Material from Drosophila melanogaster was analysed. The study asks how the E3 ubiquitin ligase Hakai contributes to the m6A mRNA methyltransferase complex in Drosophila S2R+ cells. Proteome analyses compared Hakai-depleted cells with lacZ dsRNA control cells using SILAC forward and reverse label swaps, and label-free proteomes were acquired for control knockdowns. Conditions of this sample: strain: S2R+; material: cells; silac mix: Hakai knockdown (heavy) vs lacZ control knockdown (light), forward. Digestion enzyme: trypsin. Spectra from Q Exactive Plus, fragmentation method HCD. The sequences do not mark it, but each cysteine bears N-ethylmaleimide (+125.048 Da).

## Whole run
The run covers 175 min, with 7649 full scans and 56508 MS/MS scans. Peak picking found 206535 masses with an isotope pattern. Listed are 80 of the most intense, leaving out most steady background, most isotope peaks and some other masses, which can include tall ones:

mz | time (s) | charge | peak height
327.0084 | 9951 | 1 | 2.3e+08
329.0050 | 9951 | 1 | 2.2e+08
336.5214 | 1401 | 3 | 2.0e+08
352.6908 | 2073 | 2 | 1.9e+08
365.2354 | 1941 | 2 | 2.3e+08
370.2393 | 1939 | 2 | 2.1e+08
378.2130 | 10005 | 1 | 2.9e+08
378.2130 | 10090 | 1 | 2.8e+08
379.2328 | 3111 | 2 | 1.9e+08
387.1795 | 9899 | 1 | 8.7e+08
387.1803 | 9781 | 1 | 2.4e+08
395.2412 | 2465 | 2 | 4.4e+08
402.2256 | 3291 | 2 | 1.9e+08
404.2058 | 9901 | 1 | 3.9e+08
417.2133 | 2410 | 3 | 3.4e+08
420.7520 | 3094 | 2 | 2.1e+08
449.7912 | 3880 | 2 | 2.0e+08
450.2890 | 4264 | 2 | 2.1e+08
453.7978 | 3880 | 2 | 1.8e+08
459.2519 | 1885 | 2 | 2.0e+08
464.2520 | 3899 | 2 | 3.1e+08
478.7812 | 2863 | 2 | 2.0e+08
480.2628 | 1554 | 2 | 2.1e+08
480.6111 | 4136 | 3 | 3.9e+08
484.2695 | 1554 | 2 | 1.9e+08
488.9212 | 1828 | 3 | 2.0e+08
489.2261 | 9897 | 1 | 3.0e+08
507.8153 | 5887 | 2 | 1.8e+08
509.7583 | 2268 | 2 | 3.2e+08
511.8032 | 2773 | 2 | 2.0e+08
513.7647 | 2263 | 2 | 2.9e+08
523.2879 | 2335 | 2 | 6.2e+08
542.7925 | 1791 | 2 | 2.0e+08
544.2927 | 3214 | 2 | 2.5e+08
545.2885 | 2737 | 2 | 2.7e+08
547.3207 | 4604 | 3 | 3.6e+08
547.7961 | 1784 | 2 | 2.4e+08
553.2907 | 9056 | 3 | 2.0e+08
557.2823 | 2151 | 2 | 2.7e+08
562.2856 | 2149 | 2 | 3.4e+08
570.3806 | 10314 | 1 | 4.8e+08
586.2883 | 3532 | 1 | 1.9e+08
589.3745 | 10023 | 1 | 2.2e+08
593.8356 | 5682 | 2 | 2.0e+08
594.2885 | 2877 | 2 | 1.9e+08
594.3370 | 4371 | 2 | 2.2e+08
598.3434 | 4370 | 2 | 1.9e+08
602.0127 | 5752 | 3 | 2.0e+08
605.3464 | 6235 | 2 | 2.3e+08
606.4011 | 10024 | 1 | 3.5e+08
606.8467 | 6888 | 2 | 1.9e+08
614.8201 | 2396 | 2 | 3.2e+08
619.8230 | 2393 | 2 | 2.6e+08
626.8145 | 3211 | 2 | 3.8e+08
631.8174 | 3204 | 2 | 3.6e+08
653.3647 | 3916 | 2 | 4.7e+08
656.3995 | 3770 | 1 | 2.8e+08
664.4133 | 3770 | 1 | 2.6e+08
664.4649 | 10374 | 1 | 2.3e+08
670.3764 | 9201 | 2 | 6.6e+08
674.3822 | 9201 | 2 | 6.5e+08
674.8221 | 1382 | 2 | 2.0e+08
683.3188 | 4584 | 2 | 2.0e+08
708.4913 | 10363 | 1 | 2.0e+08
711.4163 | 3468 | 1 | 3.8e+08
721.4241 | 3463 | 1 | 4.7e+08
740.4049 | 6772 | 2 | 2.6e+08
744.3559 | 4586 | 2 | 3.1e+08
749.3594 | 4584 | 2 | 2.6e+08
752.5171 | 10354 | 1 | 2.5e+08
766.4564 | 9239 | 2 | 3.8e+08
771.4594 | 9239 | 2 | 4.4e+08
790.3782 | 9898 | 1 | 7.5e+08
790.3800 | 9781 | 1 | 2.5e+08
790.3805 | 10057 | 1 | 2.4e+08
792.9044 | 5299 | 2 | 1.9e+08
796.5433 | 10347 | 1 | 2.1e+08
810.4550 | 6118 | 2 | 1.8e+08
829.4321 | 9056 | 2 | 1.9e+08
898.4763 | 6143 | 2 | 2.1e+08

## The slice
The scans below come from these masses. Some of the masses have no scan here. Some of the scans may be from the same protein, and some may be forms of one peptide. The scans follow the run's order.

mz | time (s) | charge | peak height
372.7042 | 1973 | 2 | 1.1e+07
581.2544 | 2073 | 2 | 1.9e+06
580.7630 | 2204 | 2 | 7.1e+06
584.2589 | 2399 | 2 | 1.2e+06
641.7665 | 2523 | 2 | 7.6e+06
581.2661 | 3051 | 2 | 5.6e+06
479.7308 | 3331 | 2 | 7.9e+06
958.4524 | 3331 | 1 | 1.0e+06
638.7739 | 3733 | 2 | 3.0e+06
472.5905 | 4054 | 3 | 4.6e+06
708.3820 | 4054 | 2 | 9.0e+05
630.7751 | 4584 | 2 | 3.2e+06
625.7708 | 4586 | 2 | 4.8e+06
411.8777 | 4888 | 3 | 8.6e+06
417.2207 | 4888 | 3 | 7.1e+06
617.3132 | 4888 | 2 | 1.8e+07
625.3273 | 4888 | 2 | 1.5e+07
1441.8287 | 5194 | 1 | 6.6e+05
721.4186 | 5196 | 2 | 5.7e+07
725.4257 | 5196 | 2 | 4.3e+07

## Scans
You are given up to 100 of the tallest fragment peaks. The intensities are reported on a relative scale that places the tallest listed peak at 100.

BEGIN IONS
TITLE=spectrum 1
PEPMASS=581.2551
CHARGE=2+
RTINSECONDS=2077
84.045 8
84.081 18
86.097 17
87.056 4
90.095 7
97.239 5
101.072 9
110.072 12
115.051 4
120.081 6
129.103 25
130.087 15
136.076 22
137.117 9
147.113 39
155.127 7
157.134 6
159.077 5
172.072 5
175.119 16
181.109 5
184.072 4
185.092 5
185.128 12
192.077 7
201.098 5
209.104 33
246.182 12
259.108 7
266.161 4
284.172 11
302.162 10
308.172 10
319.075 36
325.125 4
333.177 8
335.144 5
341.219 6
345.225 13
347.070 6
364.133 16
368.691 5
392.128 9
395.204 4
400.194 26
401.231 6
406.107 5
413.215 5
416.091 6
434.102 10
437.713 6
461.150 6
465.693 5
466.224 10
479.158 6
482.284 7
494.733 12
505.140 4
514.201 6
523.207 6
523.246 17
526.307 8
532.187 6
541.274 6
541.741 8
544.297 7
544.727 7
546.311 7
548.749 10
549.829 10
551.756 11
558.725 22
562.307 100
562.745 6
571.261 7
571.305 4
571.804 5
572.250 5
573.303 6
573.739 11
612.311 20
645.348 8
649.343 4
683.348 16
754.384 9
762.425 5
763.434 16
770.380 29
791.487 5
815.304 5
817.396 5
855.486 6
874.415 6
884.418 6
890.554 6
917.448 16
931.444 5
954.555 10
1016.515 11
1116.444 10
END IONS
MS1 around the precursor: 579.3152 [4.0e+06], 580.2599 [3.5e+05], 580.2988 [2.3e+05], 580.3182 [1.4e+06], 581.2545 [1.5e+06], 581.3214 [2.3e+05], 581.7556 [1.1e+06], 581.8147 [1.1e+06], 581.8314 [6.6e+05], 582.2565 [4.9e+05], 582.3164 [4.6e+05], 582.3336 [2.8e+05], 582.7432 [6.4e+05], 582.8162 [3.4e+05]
Identified fragments: y1 +K 147.113, y2 +H 284.172, y3 +Q[+0.9840] 413.215, y4 +Q 541.274, y5 +A 612.311, y6 +A 683.348, y7 +S 770.380, b2 +CY 392.128, b3 +S 479.158, y1-H2O 129.103, y1-NH3 130.087, y2-H2O 266.161, y3-H2O 395.204, b3-H2O 461.150, b4-H2O 532.187, a2 364.133, parent-H2O²⁺ 572.250, immonium Q-NH3 84.045, immonium K-NH3 84.081, immonium Q 101.072, immonium H 110.072, immonium Y 136.076
Top candidate: CYSAAQQ[+0.9840]HK
Chance of being right: 0.90
Also possible: CYSAAQ[+0.9840]QHK, probability 0.10

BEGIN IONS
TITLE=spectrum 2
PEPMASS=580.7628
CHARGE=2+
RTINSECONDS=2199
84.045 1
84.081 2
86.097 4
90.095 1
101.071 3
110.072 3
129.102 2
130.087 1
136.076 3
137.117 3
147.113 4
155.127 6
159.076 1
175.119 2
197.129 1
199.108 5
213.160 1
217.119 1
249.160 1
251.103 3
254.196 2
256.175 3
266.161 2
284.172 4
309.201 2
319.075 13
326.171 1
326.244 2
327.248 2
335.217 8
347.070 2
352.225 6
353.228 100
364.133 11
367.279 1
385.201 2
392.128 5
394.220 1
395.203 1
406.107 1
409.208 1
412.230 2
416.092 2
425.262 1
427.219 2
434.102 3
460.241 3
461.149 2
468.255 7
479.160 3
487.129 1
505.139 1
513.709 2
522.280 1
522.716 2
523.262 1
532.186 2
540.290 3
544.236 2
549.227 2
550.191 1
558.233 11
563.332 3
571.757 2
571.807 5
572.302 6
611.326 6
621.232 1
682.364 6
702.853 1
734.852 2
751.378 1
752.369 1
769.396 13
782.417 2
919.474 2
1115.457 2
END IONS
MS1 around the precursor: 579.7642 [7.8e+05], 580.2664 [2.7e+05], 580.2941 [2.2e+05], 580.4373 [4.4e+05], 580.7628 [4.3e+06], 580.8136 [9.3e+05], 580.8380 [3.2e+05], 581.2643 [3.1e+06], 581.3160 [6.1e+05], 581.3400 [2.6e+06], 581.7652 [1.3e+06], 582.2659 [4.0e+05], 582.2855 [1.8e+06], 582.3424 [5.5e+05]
Relative to scan 1, the neutral mass is about 0.98 Da lighter. Shared peaks include scan 1's b2, b3, y1 and y2. Moved by the same mass: scan 1's y3 to 412.230, y4 to 540.290, y5 to 611.326, y6 to 682.364, y7 to 769.396.
Identified fragments: y1 +K 147.113, y2 +H 284.172, y3 +Q 412.230, y4 +Q 540.290, y5 +A 611.326, y6 +A 682.364, y7 +S 769.396, y7²⁺ 385.201, b2 +CY 392.128, b3 +S 479.160, b5 +AA 621.232, y1-H2O 129.102, y1-NH3 130.087, y2-H2O 266.161, y3-H2O 394.220, y3-NH3 395.203, y4-H2O 522.280, y4-NH3 523.262, y7-H2O 751.378, y7-NH3 752.369, b3-H2O 461.149, b4-H2O 532.186, a2 364.133, parent-H2O²⁺ 571.757, immonium Q-NH3 84.045, immonium K-NH3 84.081, immonium Q 101.071, immonium H 110.072, immonium Y 136.076
Top candidate: CYSAAQQHK
Chance of being right: 0.99

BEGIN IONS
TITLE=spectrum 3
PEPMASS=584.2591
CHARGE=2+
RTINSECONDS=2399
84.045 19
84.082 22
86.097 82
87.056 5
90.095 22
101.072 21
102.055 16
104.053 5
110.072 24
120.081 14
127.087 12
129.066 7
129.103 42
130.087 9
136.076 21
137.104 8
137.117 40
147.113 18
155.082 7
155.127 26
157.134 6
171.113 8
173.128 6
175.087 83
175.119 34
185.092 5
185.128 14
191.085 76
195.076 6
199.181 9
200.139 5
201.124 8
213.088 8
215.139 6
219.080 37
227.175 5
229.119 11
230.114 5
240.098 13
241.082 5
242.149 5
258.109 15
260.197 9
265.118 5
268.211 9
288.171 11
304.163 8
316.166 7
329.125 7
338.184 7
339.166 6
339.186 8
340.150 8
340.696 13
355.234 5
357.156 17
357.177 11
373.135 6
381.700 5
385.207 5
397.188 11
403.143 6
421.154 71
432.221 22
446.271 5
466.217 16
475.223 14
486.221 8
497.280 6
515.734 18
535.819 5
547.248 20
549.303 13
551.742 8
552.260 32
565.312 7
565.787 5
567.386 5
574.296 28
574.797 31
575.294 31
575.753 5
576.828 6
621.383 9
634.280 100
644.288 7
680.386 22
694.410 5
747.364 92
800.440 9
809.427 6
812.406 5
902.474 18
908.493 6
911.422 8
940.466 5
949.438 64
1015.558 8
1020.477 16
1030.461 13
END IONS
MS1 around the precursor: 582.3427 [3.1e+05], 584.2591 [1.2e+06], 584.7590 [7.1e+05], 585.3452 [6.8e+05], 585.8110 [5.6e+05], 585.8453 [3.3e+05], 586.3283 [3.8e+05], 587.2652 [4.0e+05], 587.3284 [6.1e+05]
Identified fragments: y1 +R 175.119, y2 +E 304.163, y3 +Q 432.221, y4 +D 547.248, y5 +S 634.280, y6 +L 747.364, y7 +W[+15.9949] 949.438, y7²⁺ 475.223, y8 +A 1020.477, b2 +M[+15.9949]A 219.080, b3 +W[+15.9949] 421.154, y7-H2O²⁺ 466.217, b2-CH4SO 155.082, b3-CH4SO 357.156, b3-H2O 403.143, a2 191.085, parent-CH4SO²⁺ 552.260, int DQE 373.135, immonium E-H2O 84.045, immonium L/I 86.097, immonium Q 101.072, immonium E 102.055, immonium M 104.053
Top candidate: M[+15.9949]AW[+15.9949]LSDQER
Chance of being right: 0.90

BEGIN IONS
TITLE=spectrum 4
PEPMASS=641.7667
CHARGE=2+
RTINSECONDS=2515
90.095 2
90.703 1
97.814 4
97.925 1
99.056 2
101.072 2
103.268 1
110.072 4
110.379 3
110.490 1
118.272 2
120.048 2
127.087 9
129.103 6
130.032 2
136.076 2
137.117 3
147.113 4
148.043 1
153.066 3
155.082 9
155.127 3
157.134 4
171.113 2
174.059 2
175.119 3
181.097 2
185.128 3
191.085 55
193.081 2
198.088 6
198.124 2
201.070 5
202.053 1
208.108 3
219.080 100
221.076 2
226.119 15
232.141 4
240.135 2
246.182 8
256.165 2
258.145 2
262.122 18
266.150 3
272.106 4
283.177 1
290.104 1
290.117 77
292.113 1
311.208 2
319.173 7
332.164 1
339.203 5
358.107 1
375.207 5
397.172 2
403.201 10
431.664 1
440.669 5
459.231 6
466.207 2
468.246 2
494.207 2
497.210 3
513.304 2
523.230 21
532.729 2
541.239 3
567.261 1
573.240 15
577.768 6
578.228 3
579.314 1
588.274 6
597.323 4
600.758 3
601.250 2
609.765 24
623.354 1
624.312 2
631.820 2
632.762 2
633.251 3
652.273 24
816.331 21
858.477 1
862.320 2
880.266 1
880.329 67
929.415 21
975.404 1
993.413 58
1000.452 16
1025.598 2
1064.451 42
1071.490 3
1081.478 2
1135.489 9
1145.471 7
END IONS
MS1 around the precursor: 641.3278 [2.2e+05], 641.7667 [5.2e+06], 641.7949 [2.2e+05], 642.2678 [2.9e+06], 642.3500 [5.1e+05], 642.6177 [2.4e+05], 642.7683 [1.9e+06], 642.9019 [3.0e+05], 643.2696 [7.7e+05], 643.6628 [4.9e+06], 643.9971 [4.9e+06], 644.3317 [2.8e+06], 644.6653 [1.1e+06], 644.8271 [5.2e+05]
Identified fragments: y1 +R 175.119, y2 +G 232.141, y3 +S 319.173, y4 +M[+15.9949] 466.207, y5 +G 523.230, y6 +E 652.273, y7 +C 880.329, y7²⁺ 440.669, y8 +L 993.413, y8²⁺ 497.210, y9 +A 1064.451, y9²⁺ 532.729, y10 +A 1135.489, b2 +M[+15.9949]A 219.080, b3 +A 290.117, b4 +L 403.201, y5-CH4SO 459.231, y6-CH4SO 588.274, y7-CH4SO 816.331, y7-H2O 862.320, y7-H2O²⁺ 431.664, y8-CH4SO 929.415, y8-H2O 975.404, y9-CH4SO 1000.452, y10-CH4SO 1071.490, b2-CH4SO 155.082, b2-H2O 201.070, b3-CH4SO 226.119, b3-H2O 272.106, b4-CH4SO 339.203, b5-CH4SO 567.261, a1 120.048, a2 191.085, a4 375.207, parent-CH4SO²⁺ 609.765, parent-H2O²⁺ 632.762, parent-NH3²⁺ 633.251, int AL-CO 157.134, int AL 185.128, int AAL 256.165, int CE 358.107
Top candidate: M[+15.9949]AALCEGM[+15.9949]SGR
Chance of being right: 0.99

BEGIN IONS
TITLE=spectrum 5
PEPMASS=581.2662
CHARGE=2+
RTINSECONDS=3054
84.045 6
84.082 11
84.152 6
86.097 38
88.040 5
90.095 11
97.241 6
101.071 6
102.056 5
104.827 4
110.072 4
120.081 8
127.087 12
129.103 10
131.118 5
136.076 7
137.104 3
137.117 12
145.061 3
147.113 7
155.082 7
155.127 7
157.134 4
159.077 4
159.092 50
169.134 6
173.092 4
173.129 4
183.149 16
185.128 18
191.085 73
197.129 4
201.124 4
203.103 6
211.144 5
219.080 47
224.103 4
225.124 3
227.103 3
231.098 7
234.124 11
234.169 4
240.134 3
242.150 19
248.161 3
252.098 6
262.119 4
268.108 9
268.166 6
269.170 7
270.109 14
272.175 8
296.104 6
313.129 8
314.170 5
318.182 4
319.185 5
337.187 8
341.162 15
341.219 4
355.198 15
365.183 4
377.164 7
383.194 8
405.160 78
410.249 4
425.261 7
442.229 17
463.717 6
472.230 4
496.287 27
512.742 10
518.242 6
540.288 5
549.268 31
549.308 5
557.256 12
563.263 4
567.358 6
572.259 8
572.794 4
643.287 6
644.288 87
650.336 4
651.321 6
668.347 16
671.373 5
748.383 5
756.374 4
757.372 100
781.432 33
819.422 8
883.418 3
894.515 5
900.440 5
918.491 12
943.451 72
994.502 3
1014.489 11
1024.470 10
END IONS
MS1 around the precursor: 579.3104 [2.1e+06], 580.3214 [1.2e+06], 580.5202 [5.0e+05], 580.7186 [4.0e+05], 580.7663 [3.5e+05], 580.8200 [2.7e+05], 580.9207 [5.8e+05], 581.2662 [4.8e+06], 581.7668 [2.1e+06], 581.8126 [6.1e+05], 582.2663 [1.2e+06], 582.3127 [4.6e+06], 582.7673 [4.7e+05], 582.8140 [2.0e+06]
Compared with scan 3, the neutral mass is about 5.99 Da lighter. Shared peaks include scan 3's b2. Moved by the same mass, divided by the ion's charge: scan 3's y7 to 943.451, y7²⁺ to 472.230, y8 to 1014.489.
Identified fragments: y1 +R[+10.0083] 185.128, y2 +E 314.170, y3 +Q 442.229, y4 +D 557.256, y5 +S 644.288, y6 +L 757.372, y7 +W 943.451, y7²⁺ 472.230, y8 +A 1014.489, b2 +M[+15.9949]A 219.080, b3 +W 405.160, b4 +L 518.242, y7-NH3²⁺ 463.717, b2-CH4SO 155.082, b3-CH4SO 341.162, a2 191.085, a3 377.164, parent-CH4SO²⁺ 549.268, parent-H2O²⁺ 572.259, int LS-CO 173.129, int LS 201.124, immonium E-H2O 84.045, immonium L/I 86.097, immonium D 88.040, immonium Q 101.071, immonium E 102.056, immonium W 159.092
Top candidate: M[+15.9949]AWLSDQER[+10.0083]
Chance of being right: 0.99

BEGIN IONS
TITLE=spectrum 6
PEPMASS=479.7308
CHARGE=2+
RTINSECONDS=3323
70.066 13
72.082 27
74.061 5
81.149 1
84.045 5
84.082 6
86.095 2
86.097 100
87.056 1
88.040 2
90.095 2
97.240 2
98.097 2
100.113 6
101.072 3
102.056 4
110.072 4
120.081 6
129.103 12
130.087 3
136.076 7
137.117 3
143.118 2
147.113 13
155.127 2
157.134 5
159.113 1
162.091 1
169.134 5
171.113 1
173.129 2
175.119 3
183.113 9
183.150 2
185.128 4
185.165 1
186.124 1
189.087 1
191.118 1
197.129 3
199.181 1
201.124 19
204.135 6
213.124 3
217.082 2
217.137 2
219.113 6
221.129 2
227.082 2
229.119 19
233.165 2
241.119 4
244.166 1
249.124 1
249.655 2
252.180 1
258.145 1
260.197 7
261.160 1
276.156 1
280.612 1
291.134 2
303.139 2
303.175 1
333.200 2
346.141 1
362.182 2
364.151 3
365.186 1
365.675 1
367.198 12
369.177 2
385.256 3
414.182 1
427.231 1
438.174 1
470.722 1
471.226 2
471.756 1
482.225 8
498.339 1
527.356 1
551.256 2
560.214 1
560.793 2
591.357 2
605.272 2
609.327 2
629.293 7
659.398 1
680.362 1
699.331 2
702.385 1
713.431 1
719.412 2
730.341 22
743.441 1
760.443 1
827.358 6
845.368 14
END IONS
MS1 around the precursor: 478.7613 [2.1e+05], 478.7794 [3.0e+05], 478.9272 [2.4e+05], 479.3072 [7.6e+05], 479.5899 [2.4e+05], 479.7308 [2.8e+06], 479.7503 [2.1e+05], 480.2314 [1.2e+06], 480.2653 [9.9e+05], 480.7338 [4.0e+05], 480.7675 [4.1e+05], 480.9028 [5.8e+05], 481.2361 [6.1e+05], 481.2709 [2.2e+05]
Identified fragments: y1 +K 147.113, y2 +G 204.135, y3 +Y 367.198, y4 +D 482.225, y5 +F 629.293, y6 +T 730.341, y6²⁺ 365.675, y7 +D 845.368, b2 +LD 229.119, y1-H2O 129.103, y1-NH3 130.087, y2-H2O 186.124, y7-H2O 827.358, y7-H2O²⁺ 414.182, a2 201.124, parent-H2O²⁺ 470.722, int DT-CO 189.087, int DT 217.082, int TF-CO 221.129, int TF 249.124, int DTF-H2O 346.141, int DTF 364.151, immonium T 74.061, immonium K-NH3 84.082, immonium L/I 86.097, immonium D 88.040, immonium F 120.081, immonium Y 136.076, parent-H2O²⁺+i 471.226
Top candidate: LDTFDYGK
Chance of being right: 0.99

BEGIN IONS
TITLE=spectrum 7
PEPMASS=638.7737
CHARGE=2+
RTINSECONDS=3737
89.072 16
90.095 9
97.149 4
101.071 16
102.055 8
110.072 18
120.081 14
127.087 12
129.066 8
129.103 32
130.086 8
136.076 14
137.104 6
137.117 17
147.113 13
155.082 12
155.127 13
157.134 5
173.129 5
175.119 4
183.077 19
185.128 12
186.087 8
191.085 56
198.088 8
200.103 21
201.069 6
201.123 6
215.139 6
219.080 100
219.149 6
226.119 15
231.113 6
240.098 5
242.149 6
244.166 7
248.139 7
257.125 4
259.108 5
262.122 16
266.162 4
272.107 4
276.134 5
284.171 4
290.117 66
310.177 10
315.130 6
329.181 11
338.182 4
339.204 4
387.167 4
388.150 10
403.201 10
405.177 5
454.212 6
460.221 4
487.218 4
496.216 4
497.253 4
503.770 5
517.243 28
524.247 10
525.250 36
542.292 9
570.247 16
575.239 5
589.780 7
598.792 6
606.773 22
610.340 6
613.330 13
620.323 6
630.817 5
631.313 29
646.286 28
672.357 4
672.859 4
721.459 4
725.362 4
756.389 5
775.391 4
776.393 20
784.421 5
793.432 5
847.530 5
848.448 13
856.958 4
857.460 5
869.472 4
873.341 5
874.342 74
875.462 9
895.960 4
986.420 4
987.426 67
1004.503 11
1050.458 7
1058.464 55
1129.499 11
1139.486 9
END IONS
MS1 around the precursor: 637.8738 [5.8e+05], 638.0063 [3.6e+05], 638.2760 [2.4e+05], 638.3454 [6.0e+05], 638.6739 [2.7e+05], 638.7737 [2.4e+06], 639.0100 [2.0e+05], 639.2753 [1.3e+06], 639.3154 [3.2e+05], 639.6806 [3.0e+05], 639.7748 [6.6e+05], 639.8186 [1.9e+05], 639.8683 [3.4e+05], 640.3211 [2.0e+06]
Relative to scan 4, this peptide measures about 5.99 Da lighter. The peaks in common include scan 4's b2, b3 and b4. Moved by the same mass: scan 4's y4 to 460.221, y5 to 517.243, y6 to 646.286, y7 to 874.342, y8 to 987.426.
Identified fragments: y1 +R[+10.0083] 185.128, y2 +G 242.149, y3 +S 329.181, y4 +M 460.221, y5 +G 517.243, y6 +E 646.286, y7 +C 874.342, y8 +L 987.426, y9 +A 1058.464, y10 +A 1129.499, b2 +M[+15.9949]A 219.080, b3 +A 290.117, b4 +L 403.201, y6-NH3²⁺ 315.130, b2-CH4SO 155.082, b2-H2O 201.069, b3-CH4SO 226.119, b3-H2O 272.107, b4-CH4SO 339.204, a2 191.085, a3 262.122, parent-CH4SO²⁺ 606.773, immonium E 102.055
Top candidate: M[+15.9949]AALCEGMSGR[+10.0083]
Chance of being right: 0.99

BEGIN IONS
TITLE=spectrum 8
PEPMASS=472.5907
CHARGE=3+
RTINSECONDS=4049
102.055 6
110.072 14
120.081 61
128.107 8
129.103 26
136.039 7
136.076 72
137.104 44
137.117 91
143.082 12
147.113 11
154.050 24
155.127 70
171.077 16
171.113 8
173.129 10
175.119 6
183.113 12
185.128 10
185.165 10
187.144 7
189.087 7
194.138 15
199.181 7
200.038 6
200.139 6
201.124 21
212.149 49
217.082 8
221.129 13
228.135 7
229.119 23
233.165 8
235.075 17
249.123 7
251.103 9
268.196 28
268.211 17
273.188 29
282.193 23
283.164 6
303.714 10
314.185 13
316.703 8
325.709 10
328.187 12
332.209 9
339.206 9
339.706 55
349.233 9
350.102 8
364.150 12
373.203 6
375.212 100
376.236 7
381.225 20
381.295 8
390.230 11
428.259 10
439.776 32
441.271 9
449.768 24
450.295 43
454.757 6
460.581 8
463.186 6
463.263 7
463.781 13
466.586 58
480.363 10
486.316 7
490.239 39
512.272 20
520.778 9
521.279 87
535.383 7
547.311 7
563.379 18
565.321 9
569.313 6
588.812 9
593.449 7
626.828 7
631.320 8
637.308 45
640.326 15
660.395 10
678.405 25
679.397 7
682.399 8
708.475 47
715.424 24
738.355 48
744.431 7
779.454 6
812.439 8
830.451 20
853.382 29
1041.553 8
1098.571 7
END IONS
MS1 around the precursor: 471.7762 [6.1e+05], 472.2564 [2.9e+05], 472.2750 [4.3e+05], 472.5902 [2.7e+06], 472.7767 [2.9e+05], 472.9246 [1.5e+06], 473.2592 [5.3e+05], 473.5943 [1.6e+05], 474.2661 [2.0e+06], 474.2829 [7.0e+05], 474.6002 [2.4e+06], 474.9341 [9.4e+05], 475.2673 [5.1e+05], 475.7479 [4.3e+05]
Identified fragments: y1 +K[+8.0142] 155.127, y2 +G 212.149, y3 +Y 375.212, y4 +D 490.239, y5 +F 637.308, y6 +T 738.355, y7 +D 853.382, b2 +R[+10.0083]F 314.185, b3 +K[+8.0142] 450.295, b4 +L 563.379, b4²⁺ 282.193, b5 +D 678.405, b5²⁺ 339.706, b6 +T 779.454, b6²⁺ 390.230, b8 +FD 1041.553, b8²⁺ 521.279, b10²⁺ +YG 631.320, y1-H2O 137.117, y2-H2O 194.138, b4-H2O²⁺ 273.188, b5-H2O 660.395, b6-H2O²⁺ 381.225, b7-H2O²⁺ 454.757, b8-H2O²⁺ 512.272, a4 535.383, parent-H2O³⁺ 466.586, int DT-CO 189.087, int LD-CO 201.124, int DT 217.082, int TF-CO 221.129, int LD 229.119, int TF 249.123, int DTF 364.150, immonium F 120.081, immonium Y 136.076
Top candidate: R[+10.0083]FK[+8.0142]LDTFDYGK[+8.0142]
Chance of being right: 0.99

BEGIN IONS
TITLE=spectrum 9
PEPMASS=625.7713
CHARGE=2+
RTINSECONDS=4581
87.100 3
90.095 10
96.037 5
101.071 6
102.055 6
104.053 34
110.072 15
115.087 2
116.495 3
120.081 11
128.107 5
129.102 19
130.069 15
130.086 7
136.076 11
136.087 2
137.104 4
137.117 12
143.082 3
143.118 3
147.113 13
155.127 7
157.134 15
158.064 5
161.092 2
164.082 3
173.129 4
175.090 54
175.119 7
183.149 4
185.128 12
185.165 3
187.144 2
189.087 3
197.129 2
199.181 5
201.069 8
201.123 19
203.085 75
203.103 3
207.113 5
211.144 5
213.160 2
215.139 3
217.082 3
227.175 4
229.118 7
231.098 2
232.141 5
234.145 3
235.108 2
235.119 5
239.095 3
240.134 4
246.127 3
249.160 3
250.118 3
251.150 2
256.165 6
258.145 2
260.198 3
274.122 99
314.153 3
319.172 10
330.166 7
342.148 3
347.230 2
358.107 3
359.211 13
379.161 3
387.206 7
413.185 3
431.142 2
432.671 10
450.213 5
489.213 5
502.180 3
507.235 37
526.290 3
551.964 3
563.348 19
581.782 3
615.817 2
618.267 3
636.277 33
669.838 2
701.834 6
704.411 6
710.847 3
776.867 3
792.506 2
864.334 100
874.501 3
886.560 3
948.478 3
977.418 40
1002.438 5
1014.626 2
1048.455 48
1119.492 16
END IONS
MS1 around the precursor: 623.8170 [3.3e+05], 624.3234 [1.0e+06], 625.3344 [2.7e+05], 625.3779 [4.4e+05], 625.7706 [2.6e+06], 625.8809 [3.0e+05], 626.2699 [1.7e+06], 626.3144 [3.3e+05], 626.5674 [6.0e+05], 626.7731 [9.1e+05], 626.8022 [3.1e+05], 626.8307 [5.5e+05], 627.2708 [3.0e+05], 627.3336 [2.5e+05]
Against scan 4, the neutral mass is about 31.99 Da lighter. Recurring here: scan 4's y1, y2 and y3.
Identified fragments: y1 +R 175.119, y2 +G 232.141, y3 +S 319.172, y4 +M 450.213, y5 +G 507.235, y6 +E 636.277, y7 +C 864.334, y7²⁺ 432.671, y8 +L 977.418, y8²⁺ 489.213, y9 +A 1048.455, y10 +A 1119.492, b2 +MA 203.085, b3 +A 274.122, b4 +L 387.206, y6-H2O 618.267, a2 175.090, a3 246.127, a4 359.211, int AA-CO 115.087, int AA 143.082, int AL-CO 157.134, int AL 185.128, int AAL 256.165, int LC-CO 314.153, int LC 342.148, int CE 358.107, int ALC 413.185, immonium E 102.055, immonium M 104.053
Top candidate: MAALCEGMSGR
Chance of being right: 0.99

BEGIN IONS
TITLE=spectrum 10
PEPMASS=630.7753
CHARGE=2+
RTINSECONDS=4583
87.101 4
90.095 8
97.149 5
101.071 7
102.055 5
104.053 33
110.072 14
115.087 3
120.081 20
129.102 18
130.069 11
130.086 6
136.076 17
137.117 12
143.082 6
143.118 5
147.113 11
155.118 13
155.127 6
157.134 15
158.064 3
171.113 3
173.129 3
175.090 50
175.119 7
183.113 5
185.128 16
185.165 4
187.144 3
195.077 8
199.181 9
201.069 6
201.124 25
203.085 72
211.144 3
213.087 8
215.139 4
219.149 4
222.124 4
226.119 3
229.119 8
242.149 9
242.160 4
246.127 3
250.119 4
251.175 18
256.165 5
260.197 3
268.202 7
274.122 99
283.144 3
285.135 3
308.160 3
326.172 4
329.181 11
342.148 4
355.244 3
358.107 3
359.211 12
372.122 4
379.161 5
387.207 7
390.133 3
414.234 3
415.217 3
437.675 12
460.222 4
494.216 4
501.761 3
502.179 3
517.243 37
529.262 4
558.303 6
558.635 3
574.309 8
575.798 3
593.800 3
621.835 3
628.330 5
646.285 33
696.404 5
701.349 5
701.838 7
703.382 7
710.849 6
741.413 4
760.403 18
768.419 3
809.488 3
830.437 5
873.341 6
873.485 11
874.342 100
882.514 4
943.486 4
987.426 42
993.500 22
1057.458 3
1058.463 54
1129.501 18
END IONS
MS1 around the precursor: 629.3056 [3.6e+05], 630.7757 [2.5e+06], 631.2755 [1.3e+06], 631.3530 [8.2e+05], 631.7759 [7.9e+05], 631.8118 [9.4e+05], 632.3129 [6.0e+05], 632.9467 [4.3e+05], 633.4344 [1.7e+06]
Compared with scan 9, the neutral mass is about 10.01 Da heavier. Shared peaks include scan 9's b2, b3 and b4. Shifted by that mass: that scan's y1 to 185.128, y2 to 242.149, y3 to 329.181, y4 to 460.222, y5 to 517.243.
Identified fragments: y1 +R[+10.0083] 185.128, y2 +G 242.149, y3 +S 329.181, y4 +M 460.222, y5 +G 517.243, y6 +E 646.285, y7 +C 874.342, y7²⁺ 437.675, y8 +L 987.426, y8²⁺ 494.216, y9 +A 1058.463, y10 +A 1129.501, b2 +MA 203.085, b3 +A 274.122, b4 +L 387.207, y5-H2O²⁺ 250.119, a2 175.090, a3 246.127, a4 359.211, int AA-CO 115.087, int AA 143.082, int AAL 256.165, int LC 342.148, int CE 358.107, immonium E 102.055, immonium M 104.053
Top candidate: MAALCEGMSGR[+10.0083]
Chance of being right: 0.99

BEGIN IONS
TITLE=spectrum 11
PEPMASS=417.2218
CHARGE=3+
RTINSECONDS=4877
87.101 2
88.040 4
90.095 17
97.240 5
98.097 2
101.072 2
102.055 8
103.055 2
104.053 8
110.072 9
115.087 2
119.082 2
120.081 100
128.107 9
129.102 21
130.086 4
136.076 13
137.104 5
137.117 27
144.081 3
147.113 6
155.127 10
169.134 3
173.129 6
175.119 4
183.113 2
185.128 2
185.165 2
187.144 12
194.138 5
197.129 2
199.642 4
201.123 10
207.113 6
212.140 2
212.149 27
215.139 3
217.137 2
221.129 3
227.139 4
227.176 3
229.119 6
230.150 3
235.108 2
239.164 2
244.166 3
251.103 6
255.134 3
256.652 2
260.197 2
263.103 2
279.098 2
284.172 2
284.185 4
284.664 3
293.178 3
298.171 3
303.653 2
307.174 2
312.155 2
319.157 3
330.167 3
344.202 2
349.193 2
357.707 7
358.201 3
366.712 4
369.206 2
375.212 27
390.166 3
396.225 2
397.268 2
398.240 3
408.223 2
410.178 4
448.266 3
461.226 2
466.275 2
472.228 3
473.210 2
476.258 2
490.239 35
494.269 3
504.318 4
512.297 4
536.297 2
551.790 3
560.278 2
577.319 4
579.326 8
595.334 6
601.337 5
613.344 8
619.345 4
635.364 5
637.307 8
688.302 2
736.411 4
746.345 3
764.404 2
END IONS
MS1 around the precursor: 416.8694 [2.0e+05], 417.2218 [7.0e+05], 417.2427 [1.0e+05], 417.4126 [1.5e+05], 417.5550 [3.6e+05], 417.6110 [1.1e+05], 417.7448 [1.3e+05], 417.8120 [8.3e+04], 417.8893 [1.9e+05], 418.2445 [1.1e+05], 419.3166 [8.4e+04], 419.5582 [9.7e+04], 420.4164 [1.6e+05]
Against scan 8, the neutral mass is about 166.11 Da lighter. Shared peaks include that scan's y1, y2, y3, y4 and y5. Moved by the same mass, divided by the ion's charge: scan 8's b3 to 284.185 (b2 here), b4 to 397.268 (b3 here), b5 to 512.297 (b4 here), b5²⁺ to 256.652 (b4²⁺ here), b6 to 613.344 (b5 here).
Identified fragments: y1 +K[+8.0142] 155.127, y2 +G 212.149, y3 +Y 375.212, y4 +D 490.239, y5 +F 637.307, y5²⁺ 319.157, y9²⁺ 551.790, b2 +FK[+8.0142] 284.185, b3 +L 397.268, b4 +D 512.297, b4²⁺ 256.652, b5 +T 613.344, b5²⁺ 307.174, y1-H2O 137.117, y2-H2O 194.138, y4-H2O 472.228, y4-NH3 473.210, b5-H2O 595.334, b5-H2O²⁺ 298.171, int LD-CO 201.123, int LD 229.119, int FD-CO 235.108, int DY-CO 251.103, int FD 263.103, int DY 279.098, int LDT-H2O 312.155, int LDT 330.167, int K[+8.0142]LDT 466.275, immonium D 88.040, immonium F 120.081, immonium Y 136.076
Top candidate: FK[+8.0142]LDTFDYGK[+8.0142]
Chance of being right: 0.99

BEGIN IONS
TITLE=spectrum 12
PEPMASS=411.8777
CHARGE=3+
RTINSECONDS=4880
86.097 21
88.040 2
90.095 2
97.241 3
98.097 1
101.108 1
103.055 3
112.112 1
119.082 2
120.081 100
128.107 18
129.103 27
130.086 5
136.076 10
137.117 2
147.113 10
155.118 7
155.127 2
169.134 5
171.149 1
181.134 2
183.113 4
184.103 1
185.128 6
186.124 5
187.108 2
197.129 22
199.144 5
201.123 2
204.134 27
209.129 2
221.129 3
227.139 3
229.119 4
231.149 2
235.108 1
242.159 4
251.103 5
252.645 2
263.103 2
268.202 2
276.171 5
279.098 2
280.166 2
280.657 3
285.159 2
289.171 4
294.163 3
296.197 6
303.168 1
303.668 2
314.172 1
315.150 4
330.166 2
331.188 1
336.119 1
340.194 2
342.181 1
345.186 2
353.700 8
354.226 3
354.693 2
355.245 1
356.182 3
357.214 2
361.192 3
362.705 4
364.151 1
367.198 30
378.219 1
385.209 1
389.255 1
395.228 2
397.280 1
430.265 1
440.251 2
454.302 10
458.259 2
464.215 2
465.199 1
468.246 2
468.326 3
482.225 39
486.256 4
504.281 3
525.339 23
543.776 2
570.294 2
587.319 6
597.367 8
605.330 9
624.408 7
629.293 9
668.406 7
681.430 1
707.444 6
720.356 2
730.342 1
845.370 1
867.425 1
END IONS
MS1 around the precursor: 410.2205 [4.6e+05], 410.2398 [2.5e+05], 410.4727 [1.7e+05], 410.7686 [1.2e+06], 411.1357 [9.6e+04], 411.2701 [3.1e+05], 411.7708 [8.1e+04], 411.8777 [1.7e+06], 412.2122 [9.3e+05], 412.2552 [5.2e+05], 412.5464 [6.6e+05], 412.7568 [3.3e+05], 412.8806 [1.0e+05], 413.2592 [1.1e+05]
Compared with scan 6, the neutral mass is about 275.16 Da heavier. Shared peaks include that scan's y1, y2, y3, y4, y5, y6 and y7. Shifted by that mass: that scan's b2 to 504.281 (b4 here).
Identified fragments: y1 +K 147.113, y2 +G 204.134, y3 +Y 367.198, y3²⁺ 184.103, y4 +D 482.225, y5 +F 629.293, y5²⁺ 315.150, y6 +T 730.342, y7 +D 845.370, y9²⁺ +KL 543.776, b2 +FK 276.171, b3 +L 389.255, b4 +D 504.281, b4²⁺ 252.645, b5 +T 605.330, b5²⁺ 303.168, b7 +FD 867.425, y1-H2O 129.103, y1-NH3 130.086, y2-NH3 187.108, y4-H2O 464.215, y4-NH3 465.199, b3-H2O²⁺ 186.124, b5-H2O 587.319, b5-H2O²⁺ 294.163, int LD-CO 201.123, int LD 229.119, int FD-CO 235.108, int DY-CO 251.103, int FD 263.103, int DY 279.098, int LDT 330.166, int DYG 336.119, int KLD 357.214, int DTF 364.151, int KLDT 458.259, immonium L/I 86.097, immonium D 88.040, immonium K 101.108, immonium F 120.081, immonium Y 136.076
Top candidate: FKLDTFDYGK
Chance of being right: 0.99

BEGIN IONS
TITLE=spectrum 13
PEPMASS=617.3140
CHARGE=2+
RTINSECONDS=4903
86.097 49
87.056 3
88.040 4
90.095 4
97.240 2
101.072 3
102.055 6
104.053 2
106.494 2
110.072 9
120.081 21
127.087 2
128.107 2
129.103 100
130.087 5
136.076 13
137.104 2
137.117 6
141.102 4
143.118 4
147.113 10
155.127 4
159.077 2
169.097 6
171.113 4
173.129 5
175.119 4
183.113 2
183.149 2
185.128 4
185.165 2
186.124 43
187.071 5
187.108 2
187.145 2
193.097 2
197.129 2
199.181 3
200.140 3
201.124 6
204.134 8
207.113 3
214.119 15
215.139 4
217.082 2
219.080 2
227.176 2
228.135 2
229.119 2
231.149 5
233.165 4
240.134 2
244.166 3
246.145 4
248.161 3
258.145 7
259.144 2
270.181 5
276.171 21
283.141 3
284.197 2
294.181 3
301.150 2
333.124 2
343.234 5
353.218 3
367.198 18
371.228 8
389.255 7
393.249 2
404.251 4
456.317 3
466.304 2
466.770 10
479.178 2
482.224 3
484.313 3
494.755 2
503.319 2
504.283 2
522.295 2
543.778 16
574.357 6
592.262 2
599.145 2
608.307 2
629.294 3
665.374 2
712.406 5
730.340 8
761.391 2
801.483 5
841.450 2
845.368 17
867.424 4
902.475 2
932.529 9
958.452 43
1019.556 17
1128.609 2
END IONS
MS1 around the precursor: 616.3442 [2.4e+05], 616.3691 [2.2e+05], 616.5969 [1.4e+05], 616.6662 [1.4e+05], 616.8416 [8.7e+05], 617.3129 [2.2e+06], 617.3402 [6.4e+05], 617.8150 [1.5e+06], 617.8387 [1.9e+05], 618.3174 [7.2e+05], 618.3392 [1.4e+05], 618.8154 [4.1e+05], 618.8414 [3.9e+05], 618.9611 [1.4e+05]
The same neutral mass as scan 12, in a different charge state and at about the same time. Shared peaks include scan 12's y1, y2, y3, y4, y5, y6, y7 and y9²⁺.
Identified fragments: y1 +K 147.113, y2 +G 204.134, y3 +Y 367.198, y4 +D 482.224, y5 +F 629.294, y6 +T 730.340, y7 +D 845.368, y8 +L 958.452, y9²⁺ +K 543.778, b2 +FK 276.171, b3 +L 389.255, b4 +D 504.283, b7 +TFD 867.424, y1-H2O 129.103, y1-NH3 130.087, y2-H2O 186.124, y2-NH3 187.108, b2-NH3 259.144, parent-H2O²⁺ 608.307, int DTFD 479.178, immonium L/I 86.097, immonium D 88.040, immonium F 120.081, immonium Y 136.076
Top candidate: FKLDTFDYGK
Chance of being right: 0.99

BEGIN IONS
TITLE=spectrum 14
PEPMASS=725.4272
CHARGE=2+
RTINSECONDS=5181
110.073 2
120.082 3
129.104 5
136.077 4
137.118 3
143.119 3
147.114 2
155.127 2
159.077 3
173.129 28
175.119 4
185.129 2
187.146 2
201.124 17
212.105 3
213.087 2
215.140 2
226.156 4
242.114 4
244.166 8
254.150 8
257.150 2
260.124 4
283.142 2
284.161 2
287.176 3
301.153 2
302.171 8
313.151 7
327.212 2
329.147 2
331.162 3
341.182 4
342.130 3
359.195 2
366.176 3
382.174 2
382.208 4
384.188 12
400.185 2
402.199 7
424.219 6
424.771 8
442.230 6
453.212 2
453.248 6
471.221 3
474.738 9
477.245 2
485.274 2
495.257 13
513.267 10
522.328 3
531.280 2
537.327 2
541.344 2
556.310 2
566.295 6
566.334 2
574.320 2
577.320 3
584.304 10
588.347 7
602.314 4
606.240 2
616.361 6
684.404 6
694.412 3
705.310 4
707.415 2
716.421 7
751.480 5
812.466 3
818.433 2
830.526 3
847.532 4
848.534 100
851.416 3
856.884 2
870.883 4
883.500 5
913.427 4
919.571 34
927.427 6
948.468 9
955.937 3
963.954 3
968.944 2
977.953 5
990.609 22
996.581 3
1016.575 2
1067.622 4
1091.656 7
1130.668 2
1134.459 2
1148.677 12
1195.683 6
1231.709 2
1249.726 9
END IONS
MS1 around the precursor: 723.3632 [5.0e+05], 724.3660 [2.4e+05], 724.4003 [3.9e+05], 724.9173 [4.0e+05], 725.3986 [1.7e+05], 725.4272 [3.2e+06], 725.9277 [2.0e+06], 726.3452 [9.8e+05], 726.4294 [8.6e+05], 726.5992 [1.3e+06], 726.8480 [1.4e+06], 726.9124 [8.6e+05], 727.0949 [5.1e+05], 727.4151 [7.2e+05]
Identified fragments: y1 +K[+8.0142] 155.127, y3 +TA 327.212, y5 +TL 541.344, y7 +PL 751.480, y8 +P 848.534, y8²⁺ 424.771, y9 +A 919.571, y10 +A 990.609, y11 +T 1091.656, y12 +G 1148.677, y13 +T 1249.726, b2 +SI 201.124, b3 +T 302.171, b4 +G 359.195, b6 +TA 531.280, b7 +A 602.314, y1-H2O 137.118, y8-H2O 830.526, y11-H2O²⁺ 537.327, y12-H2O 1130.668, y12-NH3²⁺ 566.334, y13-H2O 1231.709, y13-H2O²⁺ 616.361, b3-H2O 284.161, b4-H2O 341.182, b5-H2O 442.230, b6-H2O 513.267, b7-H2O 584.304, a2 173.129, a7 574.320, parent-H2O²⁺ 716.421, int TG 159.077, int IT-CO 187.146, int IT 215.140, int TGT-H2O 242.114, int TGT 260.124, int GTAA 301.153, int TGTA 331.162, int PPLTL 522.328
Top candidate: SITGTAAPPLTLTAK[+8.0142]
Chance of being right: 0.99

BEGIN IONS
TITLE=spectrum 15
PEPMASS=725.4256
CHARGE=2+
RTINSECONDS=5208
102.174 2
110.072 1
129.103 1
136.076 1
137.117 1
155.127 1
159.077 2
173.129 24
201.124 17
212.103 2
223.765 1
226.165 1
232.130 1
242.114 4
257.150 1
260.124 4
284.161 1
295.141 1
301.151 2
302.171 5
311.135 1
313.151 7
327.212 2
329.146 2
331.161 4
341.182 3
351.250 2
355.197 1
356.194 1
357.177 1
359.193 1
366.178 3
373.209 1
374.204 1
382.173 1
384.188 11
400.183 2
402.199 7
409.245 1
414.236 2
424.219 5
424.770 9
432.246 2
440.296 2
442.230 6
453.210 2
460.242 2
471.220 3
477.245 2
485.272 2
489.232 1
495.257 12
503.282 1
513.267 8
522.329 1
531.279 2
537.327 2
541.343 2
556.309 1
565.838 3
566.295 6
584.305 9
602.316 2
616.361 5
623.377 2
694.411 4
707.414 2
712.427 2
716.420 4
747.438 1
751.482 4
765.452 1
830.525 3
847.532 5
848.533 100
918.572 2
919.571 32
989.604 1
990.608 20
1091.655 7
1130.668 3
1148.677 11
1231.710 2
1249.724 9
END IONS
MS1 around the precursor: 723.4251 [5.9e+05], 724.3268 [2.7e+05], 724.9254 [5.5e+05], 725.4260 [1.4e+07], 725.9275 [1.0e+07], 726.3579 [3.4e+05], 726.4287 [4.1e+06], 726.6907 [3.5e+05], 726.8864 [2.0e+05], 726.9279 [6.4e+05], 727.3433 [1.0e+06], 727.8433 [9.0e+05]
Same precursor as scan 14 and at about the same time. Shared peaks include that scan's y7, y8, y8²⁺, y9, y10, y11, y12 and y13.
Identified fragments: y1 +K[+8.0142] 155.127, y2 +A 226.165, y3 +T 327.212, y4 +L 440.296, y5 +T 541.343, y7 +PL 751.482, y8 +P 848.533, y8²⁺ 424.770, y9 +A 919.571, y10 +A 990.608, y11 +T 1091.655, y12 +G 1148.677, y13 +T 1249.724, b2 +SI 201.124, b3 +T 302.171, b4 +G 359.193, b5 +T 460.242, b6 +A 531.279, b7 +A 602.316, y1-H2O 137.117, y8-H2O 830.525, y11-H2O²⁺ 537.327, y12-H2O 1130.668, y12-H2O²⁺ 565.838, y13-H2O 1231.710, y13-H2O²⁺ 616.361, b3-H2O 284.161, b4-H2O 341.182, b5-H2O 442.230, b6-H2O 513.267, b7-H2O 584.305, a2 173.129, a5 432.246, a6 503.282, parent-H2O²⁺ 716.420, int TG 159.077, int TGT-H2O 242.114, int TGT 260.124, int GTAA 301.151, int TGTA 331.161, int ITGT 373.209, int PPLT 409.245, int PPLTL 522.329, int PPLTLT 623.377
Top candidate: SITGTAAPPLTLTAK[+8.0142]
Chance of being right: 0.99

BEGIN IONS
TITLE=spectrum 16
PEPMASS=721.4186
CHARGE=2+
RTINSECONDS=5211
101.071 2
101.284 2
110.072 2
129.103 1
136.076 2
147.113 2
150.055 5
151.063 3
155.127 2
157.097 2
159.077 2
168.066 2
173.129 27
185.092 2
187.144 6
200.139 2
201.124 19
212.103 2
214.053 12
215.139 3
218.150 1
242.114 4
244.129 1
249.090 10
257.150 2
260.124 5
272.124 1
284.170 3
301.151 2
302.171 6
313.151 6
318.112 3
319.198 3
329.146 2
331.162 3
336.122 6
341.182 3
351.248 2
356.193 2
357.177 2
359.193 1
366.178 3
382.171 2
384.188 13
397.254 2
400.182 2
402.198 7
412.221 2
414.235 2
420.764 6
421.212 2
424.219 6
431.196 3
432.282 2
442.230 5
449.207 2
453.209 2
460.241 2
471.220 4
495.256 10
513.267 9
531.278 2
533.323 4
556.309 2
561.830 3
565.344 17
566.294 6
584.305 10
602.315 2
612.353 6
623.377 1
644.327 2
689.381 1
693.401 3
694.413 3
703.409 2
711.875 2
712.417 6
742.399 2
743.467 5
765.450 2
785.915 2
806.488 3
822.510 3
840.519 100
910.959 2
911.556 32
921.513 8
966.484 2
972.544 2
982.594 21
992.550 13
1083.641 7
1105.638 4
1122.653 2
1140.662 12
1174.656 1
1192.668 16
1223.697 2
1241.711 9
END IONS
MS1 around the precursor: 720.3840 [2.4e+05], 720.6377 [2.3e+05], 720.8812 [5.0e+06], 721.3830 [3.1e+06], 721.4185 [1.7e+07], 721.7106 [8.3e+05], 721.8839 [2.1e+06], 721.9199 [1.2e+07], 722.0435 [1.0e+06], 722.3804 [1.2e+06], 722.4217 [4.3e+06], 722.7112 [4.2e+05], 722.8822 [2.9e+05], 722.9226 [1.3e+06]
Compared with scan 15, this peptide measures about 8.01 Da lighter. Recurring here: that scan's b2, b3, b4, b5, b6 and b7. Shifted by that mass: that scan's y1 to 147.113, y2 to 218.150, y3 to 319.198, y4 to 432.282, y7 to 743.467.
Identified fragments: y1 +K 147.113, y2 +A 218.150, y3 +T 319.198, y4 +L 432.282, y7 +PLT 743.467, y8 +P 840.519, y8²⁺ 420.764, y9 +A 911.556, y10 +A 982.594, y11 +T 1083.641, y12 +G 1140.662, y13 +T 1241.711, b2 +SI 201.124, b3 +T 302.171, b4 +G 359.193, b5 +T 460.241, b6 +A 531.278, b7 +A 602.315, y1-H2O 129.103, y2-H2O 200.139, y8-H2O 822.510, y12-H2O 1122.653, y12-H2O²⁺ 561.830, y13-H2O 1223.697, y13-H2O²⁺ 612.353, b4-H2O 341.182, b5-H2O 442.230, b6-H2O 513.267, b7-H2O 584.305, b11-H2O 992.550, a2 173.129, parent-H2O²⁺ 712.417, int TG 159.077, int IT-CO 187.144, int IT 215.139, int TGT-H2O 242.114, int TAA 244.129, int TGT 260.124, int GTAA 301.151, int TGTA 331.162, int PPLTLT 623.377
Top candidate: SITGTAAPPLTLTAK
Chance of being right: 0.99

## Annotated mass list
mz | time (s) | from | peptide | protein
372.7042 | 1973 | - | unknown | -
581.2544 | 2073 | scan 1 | CYSAAQQ[+0.9840]HK (site uncertain) | bor
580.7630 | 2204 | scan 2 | CYSAAQQHK | bor
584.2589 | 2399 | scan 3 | M[+15.9949]AW[+15.9949]LSDQER | bor
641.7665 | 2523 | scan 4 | M[+15.9949]AALCEGM[+15.9949]SGR | bor
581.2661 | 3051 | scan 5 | M[+15.9949]AWLSDQER[+10.0083] | bor
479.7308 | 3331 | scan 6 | LDTFDYGK | bor
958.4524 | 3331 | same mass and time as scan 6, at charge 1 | LDTFDYGK | bor
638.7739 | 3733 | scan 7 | M[+15.9949]AALCEGMSGR[+10.0083] | bor
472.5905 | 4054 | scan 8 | R[+10.0083]FK[+8.0142]LDTFDYGK[+8.0142] | bor
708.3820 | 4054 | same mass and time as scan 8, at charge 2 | R[+10.0083]FK[+8.0142]LDTFDYGK[+8.0142] | bor
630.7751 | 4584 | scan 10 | MAALCEGMSGR[+10.0083] | bor
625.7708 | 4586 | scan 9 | MAALCEGMSGR | bor
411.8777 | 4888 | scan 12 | FKLDTFDYGK | bor
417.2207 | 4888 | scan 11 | FK[+8.0142]LDTFDYGK[+8.0142] | bor
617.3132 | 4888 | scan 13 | FKLDTFDYGK | bor
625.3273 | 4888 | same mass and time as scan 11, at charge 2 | FK[+8.0142]LDTFDYGK[+8.0142] | bor
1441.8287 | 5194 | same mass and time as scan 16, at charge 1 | SITGTAAPPLTLTAK | bor
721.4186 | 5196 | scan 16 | SITGTAAPPLTLTAK | bor
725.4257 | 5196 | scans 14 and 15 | SITGTAAPPLTLTAK[+8.0142] | bor

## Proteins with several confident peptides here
- Scans 1, 2, 3, 4, 5, 6, 7, 8, 9, 10, 11, 12, 13, 14, 15 and 16: 7 peptides of ATPase family AAA domain-containing protein 3A homolog (bor, Q9VEX6). These scans cover residues 509-519, 524-534, 564-572, 575-583 and 588-602 of its 604 residues.